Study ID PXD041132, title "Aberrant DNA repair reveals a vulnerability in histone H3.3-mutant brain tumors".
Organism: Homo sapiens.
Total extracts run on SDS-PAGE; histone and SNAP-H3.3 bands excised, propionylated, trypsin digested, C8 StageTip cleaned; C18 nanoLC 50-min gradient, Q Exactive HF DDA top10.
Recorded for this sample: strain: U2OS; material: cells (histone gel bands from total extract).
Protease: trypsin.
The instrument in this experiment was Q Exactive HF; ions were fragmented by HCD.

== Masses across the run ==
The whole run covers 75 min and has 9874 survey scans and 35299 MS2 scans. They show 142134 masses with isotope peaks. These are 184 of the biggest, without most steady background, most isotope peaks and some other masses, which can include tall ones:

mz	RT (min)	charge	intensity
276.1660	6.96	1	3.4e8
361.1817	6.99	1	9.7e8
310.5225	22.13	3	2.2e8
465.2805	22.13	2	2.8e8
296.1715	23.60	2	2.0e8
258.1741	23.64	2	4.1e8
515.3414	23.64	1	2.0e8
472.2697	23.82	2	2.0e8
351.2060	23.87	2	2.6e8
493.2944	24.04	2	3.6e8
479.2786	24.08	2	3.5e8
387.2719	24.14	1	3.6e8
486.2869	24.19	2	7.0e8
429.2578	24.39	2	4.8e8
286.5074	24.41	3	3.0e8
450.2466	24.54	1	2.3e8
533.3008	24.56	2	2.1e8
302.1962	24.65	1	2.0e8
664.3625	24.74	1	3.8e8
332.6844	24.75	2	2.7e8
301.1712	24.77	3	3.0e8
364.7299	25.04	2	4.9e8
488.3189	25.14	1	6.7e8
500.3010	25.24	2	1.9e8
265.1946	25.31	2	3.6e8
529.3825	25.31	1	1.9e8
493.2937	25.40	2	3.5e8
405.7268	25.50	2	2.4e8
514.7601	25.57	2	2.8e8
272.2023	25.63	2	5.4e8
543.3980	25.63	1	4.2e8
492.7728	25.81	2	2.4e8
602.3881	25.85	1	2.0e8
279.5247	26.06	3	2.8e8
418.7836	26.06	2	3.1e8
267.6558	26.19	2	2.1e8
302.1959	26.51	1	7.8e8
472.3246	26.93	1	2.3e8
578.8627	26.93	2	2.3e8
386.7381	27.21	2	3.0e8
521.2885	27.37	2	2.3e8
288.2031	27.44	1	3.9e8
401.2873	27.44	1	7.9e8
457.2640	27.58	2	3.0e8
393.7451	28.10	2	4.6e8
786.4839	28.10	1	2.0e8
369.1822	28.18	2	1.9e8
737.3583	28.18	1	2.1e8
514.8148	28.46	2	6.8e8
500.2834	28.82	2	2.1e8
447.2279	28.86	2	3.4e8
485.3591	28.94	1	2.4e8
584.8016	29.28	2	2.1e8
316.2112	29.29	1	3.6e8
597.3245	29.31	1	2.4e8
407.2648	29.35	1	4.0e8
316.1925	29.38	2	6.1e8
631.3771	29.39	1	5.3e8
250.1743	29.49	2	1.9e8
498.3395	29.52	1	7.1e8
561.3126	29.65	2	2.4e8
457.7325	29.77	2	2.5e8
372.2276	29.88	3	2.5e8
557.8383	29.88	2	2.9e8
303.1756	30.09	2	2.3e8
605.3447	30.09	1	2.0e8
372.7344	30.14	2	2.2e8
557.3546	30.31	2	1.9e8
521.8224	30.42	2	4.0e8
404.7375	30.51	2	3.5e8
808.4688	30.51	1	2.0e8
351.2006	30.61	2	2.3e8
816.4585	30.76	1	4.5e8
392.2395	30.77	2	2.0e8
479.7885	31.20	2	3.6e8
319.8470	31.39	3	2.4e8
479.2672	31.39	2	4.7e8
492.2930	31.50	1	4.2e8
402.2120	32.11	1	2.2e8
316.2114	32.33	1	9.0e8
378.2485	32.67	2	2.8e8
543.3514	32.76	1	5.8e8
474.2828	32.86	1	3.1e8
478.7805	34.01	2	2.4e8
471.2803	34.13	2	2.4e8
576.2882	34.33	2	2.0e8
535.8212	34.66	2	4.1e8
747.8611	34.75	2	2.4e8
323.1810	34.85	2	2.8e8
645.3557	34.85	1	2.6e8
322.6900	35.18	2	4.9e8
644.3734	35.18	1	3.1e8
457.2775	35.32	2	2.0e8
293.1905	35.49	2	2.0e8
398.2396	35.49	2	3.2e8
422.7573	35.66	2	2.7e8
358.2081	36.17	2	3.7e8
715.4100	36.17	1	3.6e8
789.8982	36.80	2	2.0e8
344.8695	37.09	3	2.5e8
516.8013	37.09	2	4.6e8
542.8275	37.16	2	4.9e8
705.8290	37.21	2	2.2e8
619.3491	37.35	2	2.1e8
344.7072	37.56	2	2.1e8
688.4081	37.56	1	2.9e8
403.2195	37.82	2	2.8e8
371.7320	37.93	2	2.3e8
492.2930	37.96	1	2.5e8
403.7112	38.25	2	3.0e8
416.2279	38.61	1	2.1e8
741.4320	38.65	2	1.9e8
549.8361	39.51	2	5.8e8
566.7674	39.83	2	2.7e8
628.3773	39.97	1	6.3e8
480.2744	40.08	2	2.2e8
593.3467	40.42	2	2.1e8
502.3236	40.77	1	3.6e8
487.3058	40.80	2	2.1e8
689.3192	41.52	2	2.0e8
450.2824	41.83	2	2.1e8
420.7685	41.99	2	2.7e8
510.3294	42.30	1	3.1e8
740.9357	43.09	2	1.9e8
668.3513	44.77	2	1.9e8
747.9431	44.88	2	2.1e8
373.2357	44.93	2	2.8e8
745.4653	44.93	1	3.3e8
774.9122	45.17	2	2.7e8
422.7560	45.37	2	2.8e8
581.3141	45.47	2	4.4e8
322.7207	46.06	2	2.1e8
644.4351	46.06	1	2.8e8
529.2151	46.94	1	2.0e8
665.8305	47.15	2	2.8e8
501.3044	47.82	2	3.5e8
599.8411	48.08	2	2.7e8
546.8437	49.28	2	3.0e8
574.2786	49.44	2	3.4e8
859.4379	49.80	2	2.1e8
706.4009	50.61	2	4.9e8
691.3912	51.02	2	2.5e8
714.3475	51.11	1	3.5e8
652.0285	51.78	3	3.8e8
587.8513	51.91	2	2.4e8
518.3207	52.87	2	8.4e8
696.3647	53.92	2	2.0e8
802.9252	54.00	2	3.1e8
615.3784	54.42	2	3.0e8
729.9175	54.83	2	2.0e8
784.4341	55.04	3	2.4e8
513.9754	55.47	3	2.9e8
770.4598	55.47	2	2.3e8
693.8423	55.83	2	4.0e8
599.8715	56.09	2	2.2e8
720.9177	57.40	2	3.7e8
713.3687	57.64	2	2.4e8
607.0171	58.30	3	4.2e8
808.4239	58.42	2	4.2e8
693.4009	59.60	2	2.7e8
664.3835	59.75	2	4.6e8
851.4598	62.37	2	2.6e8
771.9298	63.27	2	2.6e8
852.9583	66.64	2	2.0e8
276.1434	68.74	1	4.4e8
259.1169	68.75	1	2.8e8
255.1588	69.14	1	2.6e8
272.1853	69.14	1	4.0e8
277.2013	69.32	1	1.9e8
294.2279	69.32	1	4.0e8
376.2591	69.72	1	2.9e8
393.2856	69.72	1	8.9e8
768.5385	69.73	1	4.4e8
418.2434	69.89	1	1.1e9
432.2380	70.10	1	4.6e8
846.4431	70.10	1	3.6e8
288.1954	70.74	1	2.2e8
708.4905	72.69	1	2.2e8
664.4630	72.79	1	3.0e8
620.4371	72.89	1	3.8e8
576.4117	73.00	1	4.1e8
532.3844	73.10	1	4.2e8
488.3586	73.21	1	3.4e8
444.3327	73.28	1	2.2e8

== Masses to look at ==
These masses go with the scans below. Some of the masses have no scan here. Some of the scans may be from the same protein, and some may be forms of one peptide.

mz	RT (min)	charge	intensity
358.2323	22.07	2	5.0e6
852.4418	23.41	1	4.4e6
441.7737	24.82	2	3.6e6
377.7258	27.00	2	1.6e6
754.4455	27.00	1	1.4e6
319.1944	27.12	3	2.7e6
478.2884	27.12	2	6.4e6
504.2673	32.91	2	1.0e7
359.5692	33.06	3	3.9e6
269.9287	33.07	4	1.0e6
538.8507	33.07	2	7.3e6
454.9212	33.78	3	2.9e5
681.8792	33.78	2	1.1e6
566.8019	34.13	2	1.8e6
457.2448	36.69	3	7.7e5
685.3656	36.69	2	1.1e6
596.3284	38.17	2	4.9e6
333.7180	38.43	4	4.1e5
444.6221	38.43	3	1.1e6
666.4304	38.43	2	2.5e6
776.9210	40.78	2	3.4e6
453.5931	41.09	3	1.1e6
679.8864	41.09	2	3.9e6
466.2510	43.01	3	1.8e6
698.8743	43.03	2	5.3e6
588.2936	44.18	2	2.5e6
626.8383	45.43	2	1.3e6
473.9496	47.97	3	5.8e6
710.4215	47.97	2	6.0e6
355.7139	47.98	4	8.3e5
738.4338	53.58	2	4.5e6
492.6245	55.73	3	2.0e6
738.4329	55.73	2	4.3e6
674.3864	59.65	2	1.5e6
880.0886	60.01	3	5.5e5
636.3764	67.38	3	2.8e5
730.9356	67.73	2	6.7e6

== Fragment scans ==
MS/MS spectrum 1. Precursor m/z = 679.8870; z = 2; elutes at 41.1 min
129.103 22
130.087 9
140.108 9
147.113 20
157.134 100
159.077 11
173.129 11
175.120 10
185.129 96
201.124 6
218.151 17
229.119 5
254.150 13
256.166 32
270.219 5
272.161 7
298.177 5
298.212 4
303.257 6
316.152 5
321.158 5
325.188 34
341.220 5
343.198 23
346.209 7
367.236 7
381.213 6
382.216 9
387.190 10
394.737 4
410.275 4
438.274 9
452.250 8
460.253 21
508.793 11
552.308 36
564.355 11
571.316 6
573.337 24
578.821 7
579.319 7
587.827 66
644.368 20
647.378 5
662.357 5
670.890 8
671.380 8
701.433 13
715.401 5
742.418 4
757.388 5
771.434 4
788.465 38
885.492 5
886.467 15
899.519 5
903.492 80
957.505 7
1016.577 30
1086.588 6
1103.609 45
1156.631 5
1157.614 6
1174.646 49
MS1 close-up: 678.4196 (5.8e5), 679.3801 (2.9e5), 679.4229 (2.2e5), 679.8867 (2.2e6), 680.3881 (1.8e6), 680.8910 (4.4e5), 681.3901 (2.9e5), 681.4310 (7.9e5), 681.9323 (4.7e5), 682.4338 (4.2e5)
Interpreted peaks: 129.10 is y1-H2O; 130.09 is y1-NH3; 147.11 is y1; 157.13 is a2; 159.08 is internal-AS; 185.13 is b2; 201.12 is y2-NH3; 218.15 is y2; 229.12 is internal-ID; 254.15 is internal-LAS-H2O; 256.17 is b3; 272.16 is internal-LAS; 316.15 is internal-SID; 325.19 is b4-H2O; 343.20 is b4; 346.21 is y3; 387.19 is internal-ASID; 394.74 is y7^2+; 438.27 is b5-H2O; 452.25 is y8^2+; 460.25 is y4; 508.79 is y9^2+; 552.31 is y10^2+; 571.32 is b6; 573.34 is y5; 578.82 is y11-H2O^2+; 579.32 is y11-NH3^2+; 587.83 is y11^2+; 644.37 is y12^2+; 671.38 is precursor-NH3^2+; 701.43 is y6; 771.43 is y7-NH3; 788.47 is y7; 886.47 is y8-NH3; 899.52 is b9; 903.49 is y8; 1016.58 is y9; 1086.59 is y10-NH3; 1103.61 is y10; 1156.63 is y11-H2O; 1157.61 is y11-NH3; 1174.65 is y11
Assignment: ALASIDSKLNQAK
Certainty: 99%
Protein: Vinculin (VCL, P18206)

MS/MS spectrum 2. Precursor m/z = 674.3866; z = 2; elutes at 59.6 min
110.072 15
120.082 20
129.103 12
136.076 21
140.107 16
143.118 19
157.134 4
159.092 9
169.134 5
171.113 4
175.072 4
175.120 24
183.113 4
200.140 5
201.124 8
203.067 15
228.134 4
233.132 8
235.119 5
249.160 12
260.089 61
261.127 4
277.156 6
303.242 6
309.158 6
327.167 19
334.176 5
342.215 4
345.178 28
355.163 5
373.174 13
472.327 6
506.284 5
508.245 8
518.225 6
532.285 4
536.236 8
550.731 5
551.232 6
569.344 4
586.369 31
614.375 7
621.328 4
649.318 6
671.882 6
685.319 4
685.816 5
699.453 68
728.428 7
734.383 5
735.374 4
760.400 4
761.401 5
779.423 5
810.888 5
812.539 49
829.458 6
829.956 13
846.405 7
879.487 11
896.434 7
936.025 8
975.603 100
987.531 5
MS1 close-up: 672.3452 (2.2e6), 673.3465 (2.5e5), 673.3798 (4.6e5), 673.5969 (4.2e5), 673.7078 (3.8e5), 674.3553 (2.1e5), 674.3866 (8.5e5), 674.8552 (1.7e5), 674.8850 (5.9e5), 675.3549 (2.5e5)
Interpreted peaks: 136.08 is immonium Y; 143.12 is internal-GI-CO; 171.11 is internal-GI; 175.07 is a2; 175.12 is y1; 200.14 is internal-IN-CO; 203.07 is b2; 228.13 is internal-IN; 249.16 is internal-IY-CO; 260.09 is b3; 277.16 is internal-IY; 334.18 is internal-GIY; 342.22 is y2-NH3; 345.18 is a4; 355.16 is b4-H2O; 373.17 is b4; 472.33 is y3; 508.25 is a5; 518.23 is b5-H2O; 536.24 is b5; 569.34 is y4-NH3; 586.37 is y4; 621.33 is a6; 649.32 is b6; 699.45 is y5; 812.54 is y6; 975.60 is y7
Assignment: SDGIYIINLK(+56.03)R
Certainty: 90%
Protein: Small ribosomal subunit protein uS2 (RPSA, P08865) (or a close relative)

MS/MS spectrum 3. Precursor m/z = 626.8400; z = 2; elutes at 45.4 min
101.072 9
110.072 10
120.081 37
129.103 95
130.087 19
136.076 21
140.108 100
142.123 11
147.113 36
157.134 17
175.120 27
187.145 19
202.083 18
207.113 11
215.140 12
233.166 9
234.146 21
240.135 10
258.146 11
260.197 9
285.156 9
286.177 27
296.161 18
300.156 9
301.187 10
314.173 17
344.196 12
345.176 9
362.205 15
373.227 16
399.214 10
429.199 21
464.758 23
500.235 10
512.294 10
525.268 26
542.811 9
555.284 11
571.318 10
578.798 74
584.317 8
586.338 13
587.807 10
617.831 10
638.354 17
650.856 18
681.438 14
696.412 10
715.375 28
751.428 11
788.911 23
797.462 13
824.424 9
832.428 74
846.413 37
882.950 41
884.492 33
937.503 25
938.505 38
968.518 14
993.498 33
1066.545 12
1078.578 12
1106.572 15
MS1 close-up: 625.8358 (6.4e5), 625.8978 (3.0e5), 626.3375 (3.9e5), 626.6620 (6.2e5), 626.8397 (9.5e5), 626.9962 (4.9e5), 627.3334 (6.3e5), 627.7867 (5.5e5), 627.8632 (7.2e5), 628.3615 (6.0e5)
Interpreted peaks: 101.07 is immonium Q; 129.10 is y1-H2O; 130.09 is y1-NH3; 136.08 is immonium Y; 147.11 is y1; 157.13 is a1; 234.15 is y2; 286.18 is a2; 296.16 is b2-H2O; 300.16 is internal-DAL; 314.17 is b2; 344.20 is y3-H2O; 345.18 is y3-NH3; 362.21 is y3; 429.20 is b3; 500.24 is b4; 525.27 is y4; 638.35 is y5; 937.50 is y8; 938.51 is y8 M+1; 1066.55 is y9
Assignment: K(+56.03)EDALLYQSK at M+2
Certainty: 70%
Other contenders: (+56.03)-KEDALLYQSK at M+2, probability 5%
Same sequence; the site is what is uncertain.
Protein: Emerin (EMD, P50402), if the peptide is right

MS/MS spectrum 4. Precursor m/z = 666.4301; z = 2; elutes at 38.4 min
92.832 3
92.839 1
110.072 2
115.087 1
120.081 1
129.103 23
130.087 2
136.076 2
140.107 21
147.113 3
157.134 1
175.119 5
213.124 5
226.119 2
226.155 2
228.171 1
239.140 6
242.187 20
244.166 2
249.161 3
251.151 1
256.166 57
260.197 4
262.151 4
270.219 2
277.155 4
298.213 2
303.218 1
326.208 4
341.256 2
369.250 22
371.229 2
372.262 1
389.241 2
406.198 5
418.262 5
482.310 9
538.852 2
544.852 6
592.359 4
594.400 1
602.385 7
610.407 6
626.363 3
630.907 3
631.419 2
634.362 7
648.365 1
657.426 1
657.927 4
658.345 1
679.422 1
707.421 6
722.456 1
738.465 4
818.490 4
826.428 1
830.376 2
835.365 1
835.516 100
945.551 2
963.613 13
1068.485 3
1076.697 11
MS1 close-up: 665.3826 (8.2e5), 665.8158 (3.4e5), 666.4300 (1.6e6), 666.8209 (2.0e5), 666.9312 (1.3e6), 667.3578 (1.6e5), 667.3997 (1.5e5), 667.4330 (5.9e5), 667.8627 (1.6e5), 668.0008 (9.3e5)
Interpreted peaks: 129.10 is y1-H2O; 130.09 is y1-NH3; 147.11 is y1; 226.12 is internal-PGA; 226.16 is y2-H2O; 228.17 is a2; 239.14 is b2-NH3; 242.19 is internal-LK; 244.17 is y2; 256.17 is b2; 270.22 is internal-K(+56.03)L-CO; 298.21 is internal-K(+56.03)L; 341.26 is a3; 369.25 is b3; 418.26 is y8^2+; 482.31 is y9^2+; 538.85 is y10^2+; 544.85 is b10^2+; 592.36 is internal-PGAPLR; 594.40 is b5; 610.41 is y5; 630.91 is y11^2+; 657.43 is precursor-H2O^2+; 722.46 is b7; 738.47 is y7; 818.49 is y8-NH3; 835.52 is y8; 963.61 is y9; 1076.70 is y10
Assignment: AK(+56.03)LKPGAPLRPK
Certainty: 90%
Protein: Filamin-A (FLNA, P21333)

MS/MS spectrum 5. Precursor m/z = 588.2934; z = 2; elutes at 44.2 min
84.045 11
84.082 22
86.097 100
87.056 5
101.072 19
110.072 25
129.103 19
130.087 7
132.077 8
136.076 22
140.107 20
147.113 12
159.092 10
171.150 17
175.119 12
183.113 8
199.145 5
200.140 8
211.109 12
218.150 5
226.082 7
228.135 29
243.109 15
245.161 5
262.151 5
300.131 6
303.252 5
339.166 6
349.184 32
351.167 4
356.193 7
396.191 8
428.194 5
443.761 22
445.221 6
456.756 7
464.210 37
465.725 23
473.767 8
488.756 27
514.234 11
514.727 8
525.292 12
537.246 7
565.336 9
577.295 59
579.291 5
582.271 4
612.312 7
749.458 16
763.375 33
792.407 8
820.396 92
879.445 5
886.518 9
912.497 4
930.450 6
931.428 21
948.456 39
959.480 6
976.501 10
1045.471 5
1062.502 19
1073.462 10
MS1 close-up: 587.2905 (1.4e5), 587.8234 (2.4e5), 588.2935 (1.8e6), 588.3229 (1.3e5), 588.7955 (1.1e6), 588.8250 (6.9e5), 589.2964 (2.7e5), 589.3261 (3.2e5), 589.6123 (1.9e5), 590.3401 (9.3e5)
Interpreted peaks: 84.05 is immonium Q-NH3; 86.10 is immonium L/I; 87.06 is immonium N; 101.07 is immonium Q; 159.09 is immonium W; 175.12 is y1; 200.14 is a2; 211.11 is b2-NH3; 228.14 is b2; 243.11 is internal-NQ; 262.15 is y2; 300.13 is internal-NQG; 339.17 is b3-NH3; 349.18 is y3; 356.19 is b3; 396.19 is b4-NH3; 464.21 is y4; 465.73 is y8-H2O^2+; 577.30 is y5; 579.29 is precursor-H2O^2+; 582.27 is b5-NH3; 763.38 is y6; 820.40 is y7; 930.45 is y8-H2O; 931.43 is y8-NH3; 948.46 is y8; 1045.47 is y9-NH3; 1062.50 is y9
Assignment: INQGWLDSSR
Certainty: 99%
Protein: Fermitin family homolog 2 (FERMT2, Q96AC1)

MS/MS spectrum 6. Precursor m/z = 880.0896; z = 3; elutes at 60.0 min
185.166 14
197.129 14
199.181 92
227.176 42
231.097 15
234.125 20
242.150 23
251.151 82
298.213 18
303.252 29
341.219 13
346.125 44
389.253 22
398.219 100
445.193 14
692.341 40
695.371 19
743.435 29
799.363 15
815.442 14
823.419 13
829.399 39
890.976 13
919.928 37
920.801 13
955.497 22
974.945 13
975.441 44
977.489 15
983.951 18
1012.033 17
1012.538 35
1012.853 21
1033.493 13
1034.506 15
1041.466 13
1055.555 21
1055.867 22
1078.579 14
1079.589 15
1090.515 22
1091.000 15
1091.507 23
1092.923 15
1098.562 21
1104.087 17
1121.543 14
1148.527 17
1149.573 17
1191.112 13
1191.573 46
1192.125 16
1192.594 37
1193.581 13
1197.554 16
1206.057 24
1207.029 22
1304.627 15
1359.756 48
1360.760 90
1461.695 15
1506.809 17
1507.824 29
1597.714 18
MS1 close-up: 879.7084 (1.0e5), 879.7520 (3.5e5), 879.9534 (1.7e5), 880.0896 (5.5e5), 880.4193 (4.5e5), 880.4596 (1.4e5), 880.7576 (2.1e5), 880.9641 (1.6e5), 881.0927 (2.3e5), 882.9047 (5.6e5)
Interpreted peaks: 185.17 is a2; 341.22 is b3; 1041.47 is y17^2+; 1121.54 is y9; 1148.53 is y19^2+; 1192.59 is y10
Assignment: VLQLTSWDEDAWASKDTEAMK(+56.03)R at M+2
Certainty: 30%
Other contenders: VLQLTSWDEDAWASK(+56.03)DTEAMKR at M+2, probability 5%
Same sequence; the site is what is uncertain.
Protein: Vinculin (VCL, P18206), if the peptide is right

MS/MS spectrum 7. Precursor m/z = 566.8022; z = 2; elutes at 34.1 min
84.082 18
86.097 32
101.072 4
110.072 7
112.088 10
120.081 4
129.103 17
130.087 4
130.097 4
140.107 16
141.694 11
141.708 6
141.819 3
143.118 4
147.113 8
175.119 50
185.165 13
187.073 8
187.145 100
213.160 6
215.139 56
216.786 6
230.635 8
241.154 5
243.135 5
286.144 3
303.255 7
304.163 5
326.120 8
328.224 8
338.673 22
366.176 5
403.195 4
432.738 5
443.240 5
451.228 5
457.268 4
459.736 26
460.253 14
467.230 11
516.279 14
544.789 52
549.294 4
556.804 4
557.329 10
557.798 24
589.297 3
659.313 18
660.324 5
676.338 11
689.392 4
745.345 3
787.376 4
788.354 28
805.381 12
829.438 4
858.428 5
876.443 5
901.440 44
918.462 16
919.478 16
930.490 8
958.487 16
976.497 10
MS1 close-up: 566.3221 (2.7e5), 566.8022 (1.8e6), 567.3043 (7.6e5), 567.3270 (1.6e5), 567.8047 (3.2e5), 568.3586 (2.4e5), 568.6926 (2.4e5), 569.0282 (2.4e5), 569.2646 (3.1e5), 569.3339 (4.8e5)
Interpreted peaks: 86.10 is immonium L/I; 112.09 is immonium R-NH3; 175.12 is y1; 187.15 is a2; 215.14 is b2; 243.14 is internal-LE; 304.16 is y2; 328.22 is b3; 338.67 is y5^2+; 403.20 is y6^2+; 443.24 is y3-NH3; 451.23 is y7-NH3^2+; 457.27 is b4; 459.74 is y7^2+; 516.28 is y8^2+; 557.80 is precursor-H2O^2+; 659.31 is y5-NH3; 676.34 is y5; 787.38 is y6-H2O; 788.35 is y6-NH3; 805.38 is y6; 829.44 is b7; 901.44 is y7-NH3; 918.46 is y7; 930.49 is a8; 958.49 is b8
Assignment: TLLESERER
Certainty: 99%
Protein: Ribonuclease H2 subunit A (RNASEH2A, O75792)

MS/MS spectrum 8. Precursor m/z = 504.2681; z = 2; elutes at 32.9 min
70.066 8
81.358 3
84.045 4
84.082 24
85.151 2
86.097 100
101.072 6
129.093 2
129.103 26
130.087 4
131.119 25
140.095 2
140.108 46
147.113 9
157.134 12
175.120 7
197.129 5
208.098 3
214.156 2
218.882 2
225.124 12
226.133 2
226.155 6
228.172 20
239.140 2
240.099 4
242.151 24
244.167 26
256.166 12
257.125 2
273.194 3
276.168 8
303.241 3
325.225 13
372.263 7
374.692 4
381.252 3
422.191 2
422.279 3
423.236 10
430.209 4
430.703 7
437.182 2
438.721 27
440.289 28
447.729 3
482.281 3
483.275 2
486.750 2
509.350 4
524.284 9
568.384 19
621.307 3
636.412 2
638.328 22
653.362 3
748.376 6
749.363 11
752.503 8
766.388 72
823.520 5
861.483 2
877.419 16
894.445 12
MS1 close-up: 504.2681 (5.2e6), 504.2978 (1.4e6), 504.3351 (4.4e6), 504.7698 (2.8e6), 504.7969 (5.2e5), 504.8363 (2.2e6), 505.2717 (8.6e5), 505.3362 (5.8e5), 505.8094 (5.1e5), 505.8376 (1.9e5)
Interpreted peaks: 84.05 is immonium Q-NH3; 86.10 is immonium L/I; 101.07 is immonium Q; 175.12 is y1; 214.16 is a2; 225.12 is b2-NH3; 242.15 is b2; 257.13 is internal-QQ; 276.17 is y2; 374.69 is y6-H2O^2+; 423.24 is y3; 438.72 is y7-H2O^2+; 447.73 is y7^2+; 524.28 is y4; 621.31 is y5-NH3; 638.33 is y5; 748.38 is y6-H2O; 749.36 is y6-NH3; 766.39 is y6; 877.42 is y7-NH3; 894.45 is y7
Assignment: IQQNTFTR
Certainty: 99%
Protein: Filamin-A (FLNA, P21333) (or a close relative)

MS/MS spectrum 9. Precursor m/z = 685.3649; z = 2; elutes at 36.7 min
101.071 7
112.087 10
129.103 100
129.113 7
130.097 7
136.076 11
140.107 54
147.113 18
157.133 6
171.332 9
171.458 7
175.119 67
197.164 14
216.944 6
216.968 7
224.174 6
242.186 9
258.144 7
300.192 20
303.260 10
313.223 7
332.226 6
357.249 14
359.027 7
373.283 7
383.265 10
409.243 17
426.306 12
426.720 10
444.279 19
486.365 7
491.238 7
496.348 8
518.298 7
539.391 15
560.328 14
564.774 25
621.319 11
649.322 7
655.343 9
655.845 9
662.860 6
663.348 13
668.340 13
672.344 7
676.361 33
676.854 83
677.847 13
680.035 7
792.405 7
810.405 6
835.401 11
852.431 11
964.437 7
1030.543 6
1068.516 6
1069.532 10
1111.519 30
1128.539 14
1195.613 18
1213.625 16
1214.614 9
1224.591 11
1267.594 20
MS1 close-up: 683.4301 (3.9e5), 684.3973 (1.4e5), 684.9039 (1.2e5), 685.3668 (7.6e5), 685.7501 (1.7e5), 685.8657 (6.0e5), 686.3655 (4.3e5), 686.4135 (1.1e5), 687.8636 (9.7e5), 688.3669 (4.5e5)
Interpreted peaks: 101.07 is immonium Q; 112.09 is immonium R-NH3; 129.11 is immonium R; 136.08 is immonium Y; 175.12 is y1; 224.17 is b2-H2O; 242.19 is b2; 426.72 is y6^2+; 491.24 is y7^2+; 518.30 is b4; 560.33 is y4; 564.77 is y8^2+; 621.32 is y9^2+; 663.35 is b5-H2O; 672.34 is y5-NH3; 676.36 is precursor-H2O^2+; 676.85 is precursor-NH3^2+; 810.41 is b6; 835.40 is y6-NH3; 852.43 is y6; 1111.52 is y8-NH3; 1128.54 is y8; 1195.61 is b9; 1224.59 is y9-NH3
Assignment: KIFEYETQRR
Certainty: 99%
Protein: Emerin (EMD, P50402)

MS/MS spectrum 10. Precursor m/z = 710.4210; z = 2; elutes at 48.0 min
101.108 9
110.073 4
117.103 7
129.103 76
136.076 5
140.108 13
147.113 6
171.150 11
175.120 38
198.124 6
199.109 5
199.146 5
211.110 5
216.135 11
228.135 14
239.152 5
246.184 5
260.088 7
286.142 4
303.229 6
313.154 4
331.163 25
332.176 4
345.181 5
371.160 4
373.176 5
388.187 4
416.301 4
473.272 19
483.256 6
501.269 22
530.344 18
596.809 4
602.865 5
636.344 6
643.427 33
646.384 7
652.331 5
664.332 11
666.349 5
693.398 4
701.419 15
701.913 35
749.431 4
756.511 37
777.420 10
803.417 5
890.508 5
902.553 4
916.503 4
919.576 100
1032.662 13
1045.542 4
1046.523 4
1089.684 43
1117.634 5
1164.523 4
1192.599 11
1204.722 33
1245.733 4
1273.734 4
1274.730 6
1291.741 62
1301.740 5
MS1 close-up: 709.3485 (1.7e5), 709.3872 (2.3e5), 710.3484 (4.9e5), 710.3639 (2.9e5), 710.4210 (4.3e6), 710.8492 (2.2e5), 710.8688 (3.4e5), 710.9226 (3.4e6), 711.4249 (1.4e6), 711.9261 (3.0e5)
Interpreted peaks: 101.11 is a1; 136.08 is immonium Y; 175.12 is y1; 198.12 is b2-H2O; 199.11 is b2-NH3; 216.14 is b2; 228.14 is internal-IN; 260.09 is internal-SDG; 286.14 is internal-DGI; 313.15 is b3-H2O; 331.16 is b3; 371.16 is b4-NH3; 373.18 is internal-SDGI; 388.19 is b4; 416.30 is y3; 473.27 is a5; 483.26 is b5-H2O; 501.27 is b5; 530.34 is y4; 602.87 is y10^2+; 643.43 is y5; 646.38 is y11^2+; 664.33 is b6; 701.42 is precursor-H2O^2+; 701.91 is precursor-NH3^2+; 756.51 is y6; 777.42 is b7; 890.51 is b8; 902.55 is y7-NH3; 919.58 is y7; 1032.66 is y8; 1089.68 is y9; 1117.63 is b10; 1204.72 is y10; 1245.73 is b11; 1273.73 is y11-H2O; 1274.73 is y11-NH3; 1291.74 is y11
Assignment: KSDGIYIINLKR
Certainty: 99%
Protein: Small ribosomal subunit protein uS2 (RPSA, P08865) (or a close relative)

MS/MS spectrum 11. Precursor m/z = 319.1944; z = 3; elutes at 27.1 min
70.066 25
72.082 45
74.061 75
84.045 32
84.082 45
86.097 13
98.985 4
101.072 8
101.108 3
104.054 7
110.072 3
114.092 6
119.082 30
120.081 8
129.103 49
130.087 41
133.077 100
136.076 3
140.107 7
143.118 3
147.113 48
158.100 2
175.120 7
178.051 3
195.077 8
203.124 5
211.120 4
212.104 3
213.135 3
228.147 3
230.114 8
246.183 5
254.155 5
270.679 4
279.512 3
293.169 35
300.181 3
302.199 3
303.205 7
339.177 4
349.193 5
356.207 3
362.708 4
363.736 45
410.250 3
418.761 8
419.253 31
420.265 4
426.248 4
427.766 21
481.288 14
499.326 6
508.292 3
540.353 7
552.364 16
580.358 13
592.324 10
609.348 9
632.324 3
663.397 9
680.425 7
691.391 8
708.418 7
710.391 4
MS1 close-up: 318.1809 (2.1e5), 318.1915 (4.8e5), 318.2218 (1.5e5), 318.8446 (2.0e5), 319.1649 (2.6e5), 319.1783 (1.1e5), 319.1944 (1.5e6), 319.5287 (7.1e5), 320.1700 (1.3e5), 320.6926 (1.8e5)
Interpreted peaks: 70.07 is immonium P; 72.08 is immonium V; 74.06 is y1^2+; 84.05 is immonium Q-NH3; 84.08 is immonium K-NH3; 101.07 is immonium Q; 101.11 is immonium K; 129.10 is y1-H2O; 130.09 is y1-NH3; 147.11 is y1; 212.10 is b2-H2O; 230.11 is b2; 246.18 is y2; 303.21 is y3; 356.21 is internal-QAR; 363.74 is y7^2+; 410.25 is internal-RPVG; 419.25 is y8-NH3^2+; 427.77 is y8^2+; 499.33 is y5; 710.39 is b7
Assignment: TQARPVGVK
Certainty: 99%
Protein: Activator of 90 kDa heat shock protein ATPase homolog 1 (AHSA1, O95433)

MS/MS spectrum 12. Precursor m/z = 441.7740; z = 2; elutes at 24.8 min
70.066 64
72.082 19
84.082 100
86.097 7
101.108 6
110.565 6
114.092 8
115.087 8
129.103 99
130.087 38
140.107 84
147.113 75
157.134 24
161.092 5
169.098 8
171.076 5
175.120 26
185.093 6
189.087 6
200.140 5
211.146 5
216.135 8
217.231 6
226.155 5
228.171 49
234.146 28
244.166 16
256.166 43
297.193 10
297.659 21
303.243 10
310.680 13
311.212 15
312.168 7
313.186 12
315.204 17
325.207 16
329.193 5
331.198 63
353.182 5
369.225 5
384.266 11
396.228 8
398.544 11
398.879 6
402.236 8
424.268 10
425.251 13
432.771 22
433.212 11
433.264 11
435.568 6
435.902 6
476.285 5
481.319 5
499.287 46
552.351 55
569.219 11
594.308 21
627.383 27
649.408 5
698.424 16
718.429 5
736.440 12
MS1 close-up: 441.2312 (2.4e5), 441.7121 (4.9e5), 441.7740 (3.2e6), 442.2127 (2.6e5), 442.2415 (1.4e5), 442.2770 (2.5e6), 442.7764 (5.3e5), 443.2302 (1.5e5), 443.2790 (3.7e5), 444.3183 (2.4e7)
Interpreted peaks: none made
Assignment: no peptide assigned

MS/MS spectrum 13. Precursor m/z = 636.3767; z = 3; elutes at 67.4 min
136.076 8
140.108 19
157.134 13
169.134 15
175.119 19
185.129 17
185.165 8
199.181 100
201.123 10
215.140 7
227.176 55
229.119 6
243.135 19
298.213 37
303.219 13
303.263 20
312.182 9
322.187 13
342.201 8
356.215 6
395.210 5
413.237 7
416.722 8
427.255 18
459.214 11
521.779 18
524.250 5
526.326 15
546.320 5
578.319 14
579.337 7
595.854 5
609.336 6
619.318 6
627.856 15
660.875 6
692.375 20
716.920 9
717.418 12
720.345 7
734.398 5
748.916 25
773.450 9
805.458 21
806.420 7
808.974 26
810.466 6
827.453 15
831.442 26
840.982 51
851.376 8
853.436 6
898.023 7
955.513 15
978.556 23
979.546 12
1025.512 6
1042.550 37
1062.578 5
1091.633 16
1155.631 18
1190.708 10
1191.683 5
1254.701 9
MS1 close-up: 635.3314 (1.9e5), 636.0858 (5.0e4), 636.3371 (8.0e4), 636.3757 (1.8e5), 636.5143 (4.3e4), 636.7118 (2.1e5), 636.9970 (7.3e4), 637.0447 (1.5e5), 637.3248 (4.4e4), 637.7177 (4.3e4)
Interpreted peaks: 157.13 is internal-IA-CO; 175.12 is y1; 185.13 is internal-IA; 199.18 is a2; 201.12 is internal-LS; 215.14 is internal-LE-CO; 227.18 is b2; 229.12 is internal-EV; 243.14 is internal-LE; 298.21 is b3; 312.18 is y2; 342.20 is internal-LEV; 427.26 is internal-ALLE; 459.21 is y3; 521.78 is y7^2+; 546.32 is y8-CH4SO^2+; 578.32 is y8^2+; 579.34 is y4-CH4SO; 595.85 is y9-CH4SO^2+; 627.86 is y9^2+; 692.38 is y10^2+; 716.92 is y11-CH4SO^2+; 717.42 is y11-CH4SO^2+ M+1; 748.92 is y11^2+; 805.46 is y12^2+; 808.97 is y13-CH4SO^2+; 827.45 is y5; 840.98 is y13^2+; 955.51 is y6; 978.56 is y7-CH4SO; 1025.51 is y7-NH3; 1042.55 is y7; 1091.63 is y8-CH4SO; 1155.63 is y8; 1190.71 is y9-CH4SO; 1254.70 is y9
Assignment: LIALLEVLSQK(+56.03)K(+56.03)M(+15.99)HR
Certainty: 90%
Protein: Filamin-A (FLNA, P21333)

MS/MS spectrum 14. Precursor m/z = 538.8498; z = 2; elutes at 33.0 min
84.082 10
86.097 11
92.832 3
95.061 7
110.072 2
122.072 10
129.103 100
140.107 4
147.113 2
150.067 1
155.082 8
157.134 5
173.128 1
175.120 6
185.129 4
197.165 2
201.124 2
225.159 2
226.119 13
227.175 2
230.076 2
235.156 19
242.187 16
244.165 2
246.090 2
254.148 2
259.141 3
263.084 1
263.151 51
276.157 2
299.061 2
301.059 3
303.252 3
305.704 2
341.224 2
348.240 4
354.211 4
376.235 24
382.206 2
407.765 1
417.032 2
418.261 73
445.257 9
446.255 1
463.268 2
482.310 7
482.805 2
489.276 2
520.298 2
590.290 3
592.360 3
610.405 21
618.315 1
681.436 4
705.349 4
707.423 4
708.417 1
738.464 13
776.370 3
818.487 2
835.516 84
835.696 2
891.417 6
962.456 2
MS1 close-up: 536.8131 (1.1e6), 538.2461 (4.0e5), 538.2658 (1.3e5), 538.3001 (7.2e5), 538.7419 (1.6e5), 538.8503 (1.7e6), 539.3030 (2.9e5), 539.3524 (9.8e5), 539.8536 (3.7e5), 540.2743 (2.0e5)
Against scan 4, this peptide measures about 255.16 Da lighter. The peaks in common include that scan's y1, y2, y5, y7, y8, y8^2+ and y9^2+.
Interpreted peaks: 84.08 is immonium K-NH3; 86.10 is immonium L/I; 129.10 is y1-H2O; 147.11 is y1; 155.08 is internal-PG; 225.16 is b2-NH3; 226.12 is internal-PGA; 242.19 is b2; 244.17 is y2; 305.70 is y5^2+; 341.22 is y6^2+; 354.21 is internal-KPGA; 418.26 is y8^2+; 482.31 is y9^2+; 592.36 is internal-PGAPLR; 610.41 is y5; 681.44 is y6; 738.46 is y7; 818.49 is y8-NH3; 835.52 is y8
Assignment: LKPGAPLRPK
Certainty: 99%
Protein: Filamin-A (FLNA, P21333)
Probably mixed in: LAGESESNLR, 2+, precursor 538.27. Ions: 175.12 is y1; 185.13 is b2; 489.28 is y4; 705.35 is y6; 891.42 is y8; 962.46 is y9

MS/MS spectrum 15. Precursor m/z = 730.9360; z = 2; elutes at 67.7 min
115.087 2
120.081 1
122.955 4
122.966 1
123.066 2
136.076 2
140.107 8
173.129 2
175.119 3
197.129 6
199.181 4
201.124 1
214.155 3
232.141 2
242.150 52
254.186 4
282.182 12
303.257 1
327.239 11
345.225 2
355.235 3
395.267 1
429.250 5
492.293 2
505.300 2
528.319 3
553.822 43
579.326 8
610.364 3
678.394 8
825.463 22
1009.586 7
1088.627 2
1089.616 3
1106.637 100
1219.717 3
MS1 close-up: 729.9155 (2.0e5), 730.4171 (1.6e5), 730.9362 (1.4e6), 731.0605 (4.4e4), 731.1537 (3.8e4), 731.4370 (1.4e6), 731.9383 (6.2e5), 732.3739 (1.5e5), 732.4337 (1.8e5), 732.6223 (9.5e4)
Interpreted peaks: 136.08 is immonium Y; 214.16 is a2; 242.15 is b2; 327.24 is a3; 355.24 is b3; 505.30 is y8^2+; 553.82 is y9^2+; 610.36 is y10^2+; 825.46 is b7; 1009.59 is y8; 1089.62 is y9-NH3; 1106.64 is y9; 1219.72 is y10
Assignment: LQLPNMKYVKVK
Certainty: 75%
Protein: Fermitin family homolog 2 (FERMT2, Q96AC1), if the peptide is right

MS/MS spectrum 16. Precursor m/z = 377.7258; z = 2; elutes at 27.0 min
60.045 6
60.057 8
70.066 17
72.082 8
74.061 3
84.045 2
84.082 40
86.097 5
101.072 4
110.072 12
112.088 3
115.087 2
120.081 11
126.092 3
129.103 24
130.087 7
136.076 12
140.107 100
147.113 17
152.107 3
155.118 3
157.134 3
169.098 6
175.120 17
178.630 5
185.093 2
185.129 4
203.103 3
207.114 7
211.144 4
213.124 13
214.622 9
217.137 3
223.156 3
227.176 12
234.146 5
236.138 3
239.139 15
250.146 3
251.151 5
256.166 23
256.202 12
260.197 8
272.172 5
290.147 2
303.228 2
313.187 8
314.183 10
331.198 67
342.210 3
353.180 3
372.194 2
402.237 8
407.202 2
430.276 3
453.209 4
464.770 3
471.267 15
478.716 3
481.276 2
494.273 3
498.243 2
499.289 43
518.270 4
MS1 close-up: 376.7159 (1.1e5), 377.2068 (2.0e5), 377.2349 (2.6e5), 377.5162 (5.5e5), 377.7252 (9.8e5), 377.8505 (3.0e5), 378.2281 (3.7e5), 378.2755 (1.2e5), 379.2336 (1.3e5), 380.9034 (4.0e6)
Interpreted peaks: 60.05 is immonium S; 70.07 is immonium P; 84.08 is immonium K-NH3; 129.10 is y1-H2O; 130.09 is y1-NH3; 147.11 is y1; 234.15 is y2; 239.14 is b2-NH3; 250.15 is y5^2+; 256.17 is b2; 313.19 is y3-H2O; 331.20 is y3; 342.21 is y6^2+; 353.18 is internal-PAPS; 402.24 is y4; 481.28 is y5-H2O; 499.29 is y5
Assignment: AK(+56.03)PAPSK
Certainty: 90%
Protein: Activator of 90 kDa heat shock protein ATPase homolog 1 (AHSA1, O95433)

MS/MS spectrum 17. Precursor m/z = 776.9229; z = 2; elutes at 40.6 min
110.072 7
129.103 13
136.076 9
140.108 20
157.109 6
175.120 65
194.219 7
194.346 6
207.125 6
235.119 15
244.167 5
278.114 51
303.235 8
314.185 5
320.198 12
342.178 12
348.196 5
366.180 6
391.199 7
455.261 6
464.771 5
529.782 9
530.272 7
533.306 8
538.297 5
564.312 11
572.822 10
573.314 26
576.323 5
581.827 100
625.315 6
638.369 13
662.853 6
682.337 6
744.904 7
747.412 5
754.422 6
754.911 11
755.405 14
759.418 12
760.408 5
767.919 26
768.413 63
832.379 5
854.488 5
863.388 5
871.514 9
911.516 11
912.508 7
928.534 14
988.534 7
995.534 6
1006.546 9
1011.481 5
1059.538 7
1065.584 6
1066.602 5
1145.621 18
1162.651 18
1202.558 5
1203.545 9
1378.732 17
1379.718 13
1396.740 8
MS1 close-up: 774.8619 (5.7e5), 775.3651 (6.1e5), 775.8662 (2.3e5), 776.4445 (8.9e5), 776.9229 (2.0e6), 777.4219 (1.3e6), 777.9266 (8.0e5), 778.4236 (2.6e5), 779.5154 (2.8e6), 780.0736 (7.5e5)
Interpreted peaks: 110.07 is immonium H; 136.08 is immonium Y; 157.11 is y1-H2O; 175.12 is y1; 207.13 is internal-PH-CO; 235.12 is internal-PH; 278.11 is b2; 391.20 is b3; 464.77 is y9^2+; 533.31 is y10^2+; 572.82 is y11-H2O^2+; 573.31 is y11-NH3^2+; 576.32 is y5; 581.83 is y11^2+; 625.32 is b5; 638.37 is y12^2+; 682.34 is b6; 767.92 is precursor-H2O^2+; 768.41 is precursor-NH3^2+; 854.49 is y8-NH3; 871.51 is y8; 911.52 is y9-NH3; 928.53 is y9; 1145.62 is y11-NH3; 1162.65 is y11; 1378.73 is b13
Assignment: YNIPHGPVVGSTRR
Certainty: 99%
Protein: Emerin (EMD, P50402)

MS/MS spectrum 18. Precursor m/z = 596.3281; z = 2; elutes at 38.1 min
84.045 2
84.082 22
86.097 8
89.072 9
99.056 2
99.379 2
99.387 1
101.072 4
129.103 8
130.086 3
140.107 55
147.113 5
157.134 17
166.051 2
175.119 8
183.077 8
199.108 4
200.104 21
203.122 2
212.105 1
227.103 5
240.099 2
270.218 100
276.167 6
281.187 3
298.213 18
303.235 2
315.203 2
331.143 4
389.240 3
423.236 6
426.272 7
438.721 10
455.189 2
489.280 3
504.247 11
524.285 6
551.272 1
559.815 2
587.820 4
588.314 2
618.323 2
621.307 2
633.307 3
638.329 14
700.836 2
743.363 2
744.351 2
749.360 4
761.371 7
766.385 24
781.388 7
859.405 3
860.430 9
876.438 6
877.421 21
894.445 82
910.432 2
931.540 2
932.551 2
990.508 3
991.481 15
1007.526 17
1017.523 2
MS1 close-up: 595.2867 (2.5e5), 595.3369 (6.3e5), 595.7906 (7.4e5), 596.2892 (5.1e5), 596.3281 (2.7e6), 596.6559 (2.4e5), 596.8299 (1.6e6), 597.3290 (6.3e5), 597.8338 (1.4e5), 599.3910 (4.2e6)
Against scan 8, this peptide measures about 184.12 Da heavier. Shared peaks include scan 8's y1, y2, y3, y4, y5, y6 and y7. Shifted by that mass: that scan's b2 to 426.27 (b3 here).
Interpreted peaks: 84.05 is immonium Q-NH3; 86.10 is immonium L/I; 101.07 is immonium Q; 157.13 is a1; 175.12 is y1; 270.22 is a2; 276.17 is y2; 281.19 is b2-NH3; 298.21 is b2; 423.24 is y3; 426.27 is b3; 438.72 is y7-H2O^2+; 524.29 is y4; 587.82 is precursor-NH3^2+; 638.33 is y5; 749.36 is y6-NH3; 766.39 is y6; 876.44 is y7-H2O; 877.42 is y7-NH3; 894.45 is y7; 990.51 is y8-NH3; 1007.53 is y8
Assignment: K(+56.03)IQQNTFTR
Certainty: 90%
Protein: Filamin-A (FLNA, P21333) (or a close relative)

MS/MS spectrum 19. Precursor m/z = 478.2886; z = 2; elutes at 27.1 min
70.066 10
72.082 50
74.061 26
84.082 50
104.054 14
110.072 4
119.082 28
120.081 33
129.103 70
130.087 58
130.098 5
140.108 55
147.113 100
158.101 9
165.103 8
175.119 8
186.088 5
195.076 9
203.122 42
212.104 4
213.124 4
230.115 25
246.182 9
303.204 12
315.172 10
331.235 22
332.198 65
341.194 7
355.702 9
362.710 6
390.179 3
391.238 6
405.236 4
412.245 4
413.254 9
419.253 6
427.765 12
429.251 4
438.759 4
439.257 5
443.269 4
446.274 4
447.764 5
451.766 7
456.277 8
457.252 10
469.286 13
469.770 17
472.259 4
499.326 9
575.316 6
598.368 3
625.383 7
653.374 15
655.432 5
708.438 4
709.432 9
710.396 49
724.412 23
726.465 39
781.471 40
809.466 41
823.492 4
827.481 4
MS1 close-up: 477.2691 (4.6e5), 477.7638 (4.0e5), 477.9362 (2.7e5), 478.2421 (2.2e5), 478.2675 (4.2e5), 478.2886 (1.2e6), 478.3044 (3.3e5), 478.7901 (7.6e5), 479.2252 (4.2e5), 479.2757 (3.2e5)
Same neutral mass as scan 11, at another charge and at about the same time. Shared peaks include that scan's b2, b7, y1, y2, y3, y5 and y8^2+.
Interpreted peaks: 70.07 is immonium P; 72.08 is immonium V; 74.06 is a1; 84.08 is immonium K-NH3; 129.10 is y1-H2O; 130.09 is y1-NH3; 147.11 is y1; 212.10 is b2-H2O; 230.12 is b2; 246.18 is y2; 303.20 is y3; 355.70 is b7^2+; 405.24 is b8^2+; 419.25 is y8-NH3^2+; 427.77 is y8^2+; 457.25 is b4; 469.29 is precursor-H2O^2+; 499.33 is y5; 625.38 is a6; 653.37 is b6; 655.43 is y6; 709.43 is y7-NH3; 710.40 is b7; 726.47 is y7; 781.47 is a8; 809.47 is b8
Assignment: TQARPVGVK
Certainty: 99%
Protein: Activator of 90 kDa heat shock protein ATPase homolog 1 (AHSA1, O95433)

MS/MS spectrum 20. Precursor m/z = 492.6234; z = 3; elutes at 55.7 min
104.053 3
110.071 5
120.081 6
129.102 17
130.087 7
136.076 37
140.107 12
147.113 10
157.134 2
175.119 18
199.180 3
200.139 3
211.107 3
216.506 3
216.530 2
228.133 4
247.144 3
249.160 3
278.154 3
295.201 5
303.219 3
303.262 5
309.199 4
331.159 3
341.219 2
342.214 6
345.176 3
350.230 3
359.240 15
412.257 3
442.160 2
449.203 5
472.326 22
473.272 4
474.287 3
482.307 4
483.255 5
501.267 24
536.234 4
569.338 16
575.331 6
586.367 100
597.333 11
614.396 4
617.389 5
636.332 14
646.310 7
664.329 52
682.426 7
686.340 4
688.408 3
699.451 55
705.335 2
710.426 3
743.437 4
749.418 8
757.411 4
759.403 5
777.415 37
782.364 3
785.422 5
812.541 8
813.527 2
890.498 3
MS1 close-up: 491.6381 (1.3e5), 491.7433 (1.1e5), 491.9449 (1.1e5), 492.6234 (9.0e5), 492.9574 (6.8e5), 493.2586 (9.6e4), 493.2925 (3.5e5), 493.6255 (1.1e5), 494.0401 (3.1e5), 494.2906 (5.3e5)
Relative to scan 10, the neutral mass is about 56.02 Da heavier. Recurring here: that scan's b3, b5, b6, b7, b8 and y1. Moved by the same mass: that scan's y3 to 472.33, y4 to 586.37, y5 to 699.45, y6 to 812.54.
Interpreted peaks: 136.08 is immonium Y; 175.12 is y1; 200.14 is internal-IN-CO; 228.13 is internal-IN; 331.16 is b3; 341.22 is internal-IIN; 342.21 is y2-NH3; 350.23 is y5^2+; 359.24 is y2; 412.26 is internal-NLK(+56.03); 449.20 is internal-DGIY; 472.33 is y3; 473.27 is a5; 483.26 is b5-H2O; 501.27 is b5; 569.34 is y4-NH3; 586.37 is y4; 636.33 is a6; 664.33 is b6; 682.43 is y5-NH3; 699.45 is y5; 749.42 is a7; 759.40 is b7-H2O; 777.42 is b7; 812.54 is y6; 890.50 is b8
Assignment: KSDGIYIINLK(+56.03)R
Certainty: 90%
Protein: Small ribosomal subunit protein uS2 (RPSA, P08865) (or a close relative)

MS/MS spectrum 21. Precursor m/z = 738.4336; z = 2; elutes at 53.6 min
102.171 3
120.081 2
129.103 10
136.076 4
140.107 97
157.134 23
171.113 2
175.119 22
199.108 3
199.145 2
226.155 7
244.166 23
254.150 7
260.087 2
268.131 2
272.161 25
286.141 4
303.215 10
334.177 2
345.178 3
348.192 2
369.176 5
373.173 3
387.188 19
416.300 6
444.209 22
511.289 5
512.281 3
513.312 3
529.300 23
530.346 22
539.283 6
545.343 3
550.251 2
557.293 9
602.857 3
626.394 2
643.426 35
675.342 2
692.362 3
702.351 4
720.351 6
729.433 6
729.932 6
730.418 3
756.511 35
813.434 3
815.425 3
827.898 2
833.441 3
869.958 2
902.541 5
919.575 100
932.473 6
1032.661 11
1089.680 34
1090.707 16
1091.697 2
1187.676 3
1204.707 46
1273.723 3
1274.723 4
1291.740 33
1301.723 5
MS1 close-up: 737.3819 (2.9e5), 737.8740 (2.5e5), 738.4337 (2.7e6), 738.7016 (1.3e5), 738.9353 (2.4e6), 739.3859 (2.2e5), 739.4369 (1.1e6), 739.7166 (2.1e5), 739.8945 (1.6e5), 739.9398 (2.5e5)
Compared with scan 10, the neutral mass is about 56.03 Da heavier. Recurring here: scan 10's y5, y6, y7, y8, y9, y10, y10^2+ and y11. Shifted by that mass: that scan's b2 to 272.16, b3 to 387.19, b4 to 444.21, b5 to 557.29, b6 to 720.35.
Interpreted peaks: 136.08 is immonium Y; 157.13 is a1; 171.11 is internal-GI; 175.12 is y1; 244.17 is a2; 254.15 is b2-H2O; 260.09 is internal-SDG; 272.16 is b2; 286.14 is internal-DGI; 303.22 is y2; 334.18 is internal-GIY; 369.18 is b3-H2O; 373.17 is internal-SDGI; 387.19 is b3; 416.30 is y3; 444.21 is b4; 513.31 is y4-NH3; 529.30 is a5; 530.35 is y4; 539.28 is b5-H2O; 545.34 is y9^2+; 557.29 is b5; 602.86 is y10^2+; 626.39 is y5-NH3; 643.43 is y5; 692.36 is a6; 702.35 is b6-H2O; 720.35 is b6; 729.43 is precursor-H2O^2+; 729.93 is precursor-H2O^2+ M+1; 756.51 is y6; 815.43 is b7-H2O; 833.44 is b7; 902.54 is y7-NH3; 919.58 is y7; 1032.66 is y8; 1089.68 is y9; 1187.68 is y10-NH3; 1204.71 is y10; 1273.72 is y11-H2O; 1274.72 is y11-NH3; 1291.74 is y11
Assignment: K(+56.03)SDGIYIINLKR
Certainty: 75%
Other contenders: (+56.03)-KSDGIYIINLKR, probability 15%
Same sequence; the site is what is uncertain.
Protein: Small ribosomal subunit protein uS2 (RPSA, P08865) (or a close relative)

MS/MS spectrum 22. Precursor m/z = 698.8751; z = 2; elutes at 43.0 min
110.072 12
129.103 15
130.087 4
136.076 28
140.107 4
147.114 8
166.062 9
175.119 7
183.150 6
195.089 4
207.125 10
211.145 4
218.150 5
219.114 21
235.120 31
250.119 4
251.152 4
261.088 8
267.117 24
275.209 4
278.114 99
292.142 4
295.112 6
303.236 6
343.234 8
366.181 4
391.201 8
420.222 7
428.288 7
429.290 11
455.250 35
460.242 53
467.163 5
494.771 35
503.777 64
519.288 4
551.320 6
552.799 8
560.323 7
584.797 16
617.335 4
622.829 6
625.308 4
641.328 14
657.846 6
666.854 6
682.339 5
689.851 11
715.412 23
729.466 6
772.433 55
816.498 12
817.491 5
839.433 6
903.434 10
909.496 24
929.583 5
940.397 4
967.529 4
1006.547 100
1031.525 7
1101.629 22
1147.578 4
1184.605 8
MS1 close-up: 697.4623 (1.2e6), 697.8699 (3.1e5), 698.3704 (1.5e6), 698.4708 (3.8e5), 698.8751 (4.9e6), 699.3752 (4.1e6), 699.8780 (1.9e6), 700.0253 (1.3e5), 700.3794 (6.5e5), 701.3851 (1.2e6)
Compared with scan 17, the neutral mass is about 156.10 Da lighter. Shared peaks include scan 17's b2, b3, b5, b6 and y1. Moved by the same mass, divided by the ion's charge: that scan's y5 to 420.22 (y4 here), y8 to 715.41 (y7 here), y9 to 772.43 (y8 here), y10^2+ to 455.25 (y9^2+ here), y11 to 1006.55 (y10 here).
Interpreted peaks: 110.07 is immonium H; 136.08 is immonium Y; 175.12 is y1; 183.15 is internal-IP-CO; 195.09 is internal-HG; 207.13 is internal-PH-CO; 211.15 is internal-IP; 235.12 is internal-PH; 250.12 is a2; 261.09 is b2-NH3; 278.11 is b2; 292.14 is internal-PHG; 391.20 is b3; 420.22 is y4; 455.25 is y9^2+; 494.77 is y10-H2O^2+; 503.78 is y10^2+; 519.29 is y5; 560.32 is y11^2+; 617.34 is y12^2+; 625.31 is b5; 682.34 is b6; 715.41 is y7; 772.43 is y8; 909.50 is y9; 1006.55 is y10; 1101.63 is y11-H2O
Assignment: YNIPHGPVVGSTR
Certainty: 90%
Protein: Emerin (EMD, P50402)

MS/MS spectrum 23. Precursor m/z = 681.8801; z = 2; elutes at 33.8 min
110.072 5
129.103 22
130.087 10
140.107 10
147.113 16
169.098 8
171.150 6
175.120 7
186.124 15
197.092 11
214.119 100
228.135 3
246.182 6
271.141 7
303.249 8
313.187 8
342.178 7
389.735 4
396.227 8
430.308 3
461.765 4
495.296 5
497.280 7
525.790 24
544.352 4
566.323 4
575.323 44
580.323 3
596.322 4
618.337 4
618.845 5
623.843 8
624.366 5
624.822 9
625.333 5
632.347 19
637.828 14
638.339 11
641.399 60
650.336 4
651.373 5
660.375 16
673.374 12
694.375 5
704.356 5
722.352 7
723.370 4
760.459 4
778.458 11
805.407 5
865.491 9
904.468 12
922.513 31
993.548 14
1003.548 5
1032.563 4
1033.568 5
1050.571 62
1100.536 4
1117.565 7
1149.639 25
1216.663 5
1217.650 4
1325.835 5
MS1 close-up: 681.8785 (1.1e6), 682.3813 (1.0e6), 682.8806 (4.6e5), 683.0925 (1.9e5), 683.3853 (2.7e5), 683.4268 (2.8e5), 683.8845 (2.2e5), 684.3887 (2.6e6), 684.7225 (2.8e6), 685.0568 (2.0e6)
Interpreted peaks: 110.07 is immonium H; 129.10 is y1-H2O; 130.09 is y1-NH3; 147.11 is y1; 186.12 is a2; 197.09 is b2-NH3; 214.12 is b2; 228.14 is internal-VGA; 246.18 is y2; 271.14 is internal-NVG; 313.19 is b3; 342.18 is internal-NVGA; 389.74 is y6^2+; 396.23 is internal-PNK(+56.03); 430.31 is y3; 461.77 is y8^2+; 495.30 is internal-PNK(+56.03)V; 497.28 is y9^2+; 525.79 is y10^2+; 544.35 is y4; 566.32 is y11-H2O^2+; 575.32 is y11^2+; 624.37 is y5-NH3; 632.35 is y12^2+; 641.40 is y5; 673.37 is precursor-NH3^2+; 704.36 is b8-H2O; 722.35 is b8; 778.46 is y6; 865.49 is y7; 922.51 is y8; 993.55 is y9; 1032.56 is y10-H2O; 1033.57 is y10-H2O M+1; 1050.57 is y10; 1117.57 is b11; 1149.64 is y11
Assignment: VNVGAGSHPNK(+56.03)VK
Certainty: 90%
Protein: Filamin-A (FLNA, P21333)

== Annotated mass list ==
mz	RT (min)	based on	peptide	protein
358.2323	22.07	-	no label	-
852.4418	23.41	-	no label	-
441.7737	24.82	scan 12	no label	-
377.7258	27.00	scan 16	AK(+56.03)PAPSK	AHSA1
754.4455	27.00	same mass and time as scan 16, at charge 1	AK(+56.03)PAPSK	AHSA1
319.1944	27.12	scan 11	TQARPVGVK	AHSA1
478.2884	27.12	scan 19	TQARPVGVK	AHSA1
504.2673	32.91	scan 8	IQQNTFTR	FLNA (or a close relative)
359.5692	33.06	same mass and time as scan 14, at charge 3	LKPGAPLRPK	FLNA
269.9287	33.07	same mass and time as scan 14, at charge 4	LKPGAPLRPK	FLNA
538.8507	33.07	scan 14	LKPGAPLRPK	FLNA
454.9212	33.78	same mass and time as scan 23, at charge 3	VNVGAGSHPNK(+56.03)VK	FLNA
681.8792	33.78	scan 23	VNVGAGSHPNK(+56.03)VK	FLNA
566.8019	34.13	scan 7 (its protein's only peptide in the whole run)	TLLESERER	RNASEH2A (rests on one peptide)
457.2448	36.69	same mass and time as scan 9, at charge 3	KIFEYETQRR	EMD
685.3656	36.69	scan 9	KIFEYETQRR	EMD
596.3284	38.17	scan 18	K(+56.03)IQQNTFTR	FLNA (or a close relative)
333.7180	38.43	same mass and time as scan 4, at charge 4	AK(+56.03)LKPGAPLRPK	FLNA
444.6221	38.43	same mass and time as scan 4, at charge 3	AK(+56.03)LKPGAPLRPK	FLNA
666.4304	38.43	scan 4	AK(+56.03)LKPGAPLRPK	FLNA
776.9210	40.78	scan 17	YNIPHGPVVGSTRR	EMD
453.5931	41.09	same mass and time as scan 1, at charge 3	ALASIDSKLNQAK	VCL
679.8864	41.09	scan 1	ALASIDSKLNQAK	VCL
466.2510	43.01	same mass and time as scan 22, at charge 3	YNIPHGPVVGSTR	EMD
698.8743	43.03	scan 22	YNIPHGPVVGSTR	EMD
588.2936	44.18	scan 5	INQGWLDSSR	FERMT2
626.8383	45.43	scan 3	K(+56.03)EDALLYQSK at M+2 (uncertain)	EMD, if the peptide is right
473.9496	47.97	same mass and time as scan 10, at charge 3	KSDGIYIINLKR	RPSA (or a close relative)
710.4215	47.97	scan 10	KSDGIYIINLKR	RPSA (or a close relative)
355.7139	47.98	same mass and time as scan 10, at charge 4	KSDGIYIINLKR	RPSA (or a close relative)
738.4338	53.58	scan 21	K(+56.03)SDGIYIINLKR (site uncertain)	RPSA (or a close relative)
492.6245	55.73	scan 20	KSDGIYIINLK(+56.03)R	RPSA (or a close relative)
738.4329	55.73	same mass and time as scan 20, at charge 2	KSDGIYIINLK(+56.03)R	RPSA (or a close relative)
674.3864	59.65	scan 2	SDGIYIINLK(+56.03)R	RPSA (or a close relative)
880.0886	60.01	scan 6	VLQLTSWDEDAWASKDTEAMK(+56.03)R at M+2 (only a guess)	VCL, if the peptide is right
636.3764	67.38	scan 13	LIALLEVLSQK(+56.03)K(+56.03)M(+15.99)HR	FLNA
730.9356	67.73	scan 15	LQLPNMKYVKVK (uncertain)	FERMT2, if the peptide is right

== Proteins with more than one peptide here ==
- Scans 2, 10, 20 and 21: 2 peptides of Small ribosomal subunit protein uS2 (RPSA, P08865). These scans cover residues 42-53 of its 295 residues. Each could also come from a close relative.
- Scans 4, 8, 13, 14, 18 and 23: 6 peptides of Filamin-A (FLNA, P21333). These scans cover residues 43-51, 77-91, 267-278 and 761-773 of its 2647 residues. 2 of the peptides could also come from a close relative.
- Scans 9, 17 and 22: 3 peptides of Emerin (EMD, P50402). These scans cover residues 19-32 and 37-46 of its 254 residues. Scan 3 may belong here too.
- Scans 11, 16 and 19: 2 peptides of Activator of 90 kDa heat shock protein ATPase homolog 1 (AHSA1, O95433). These scans cover residues 188-203 of its 338 residues.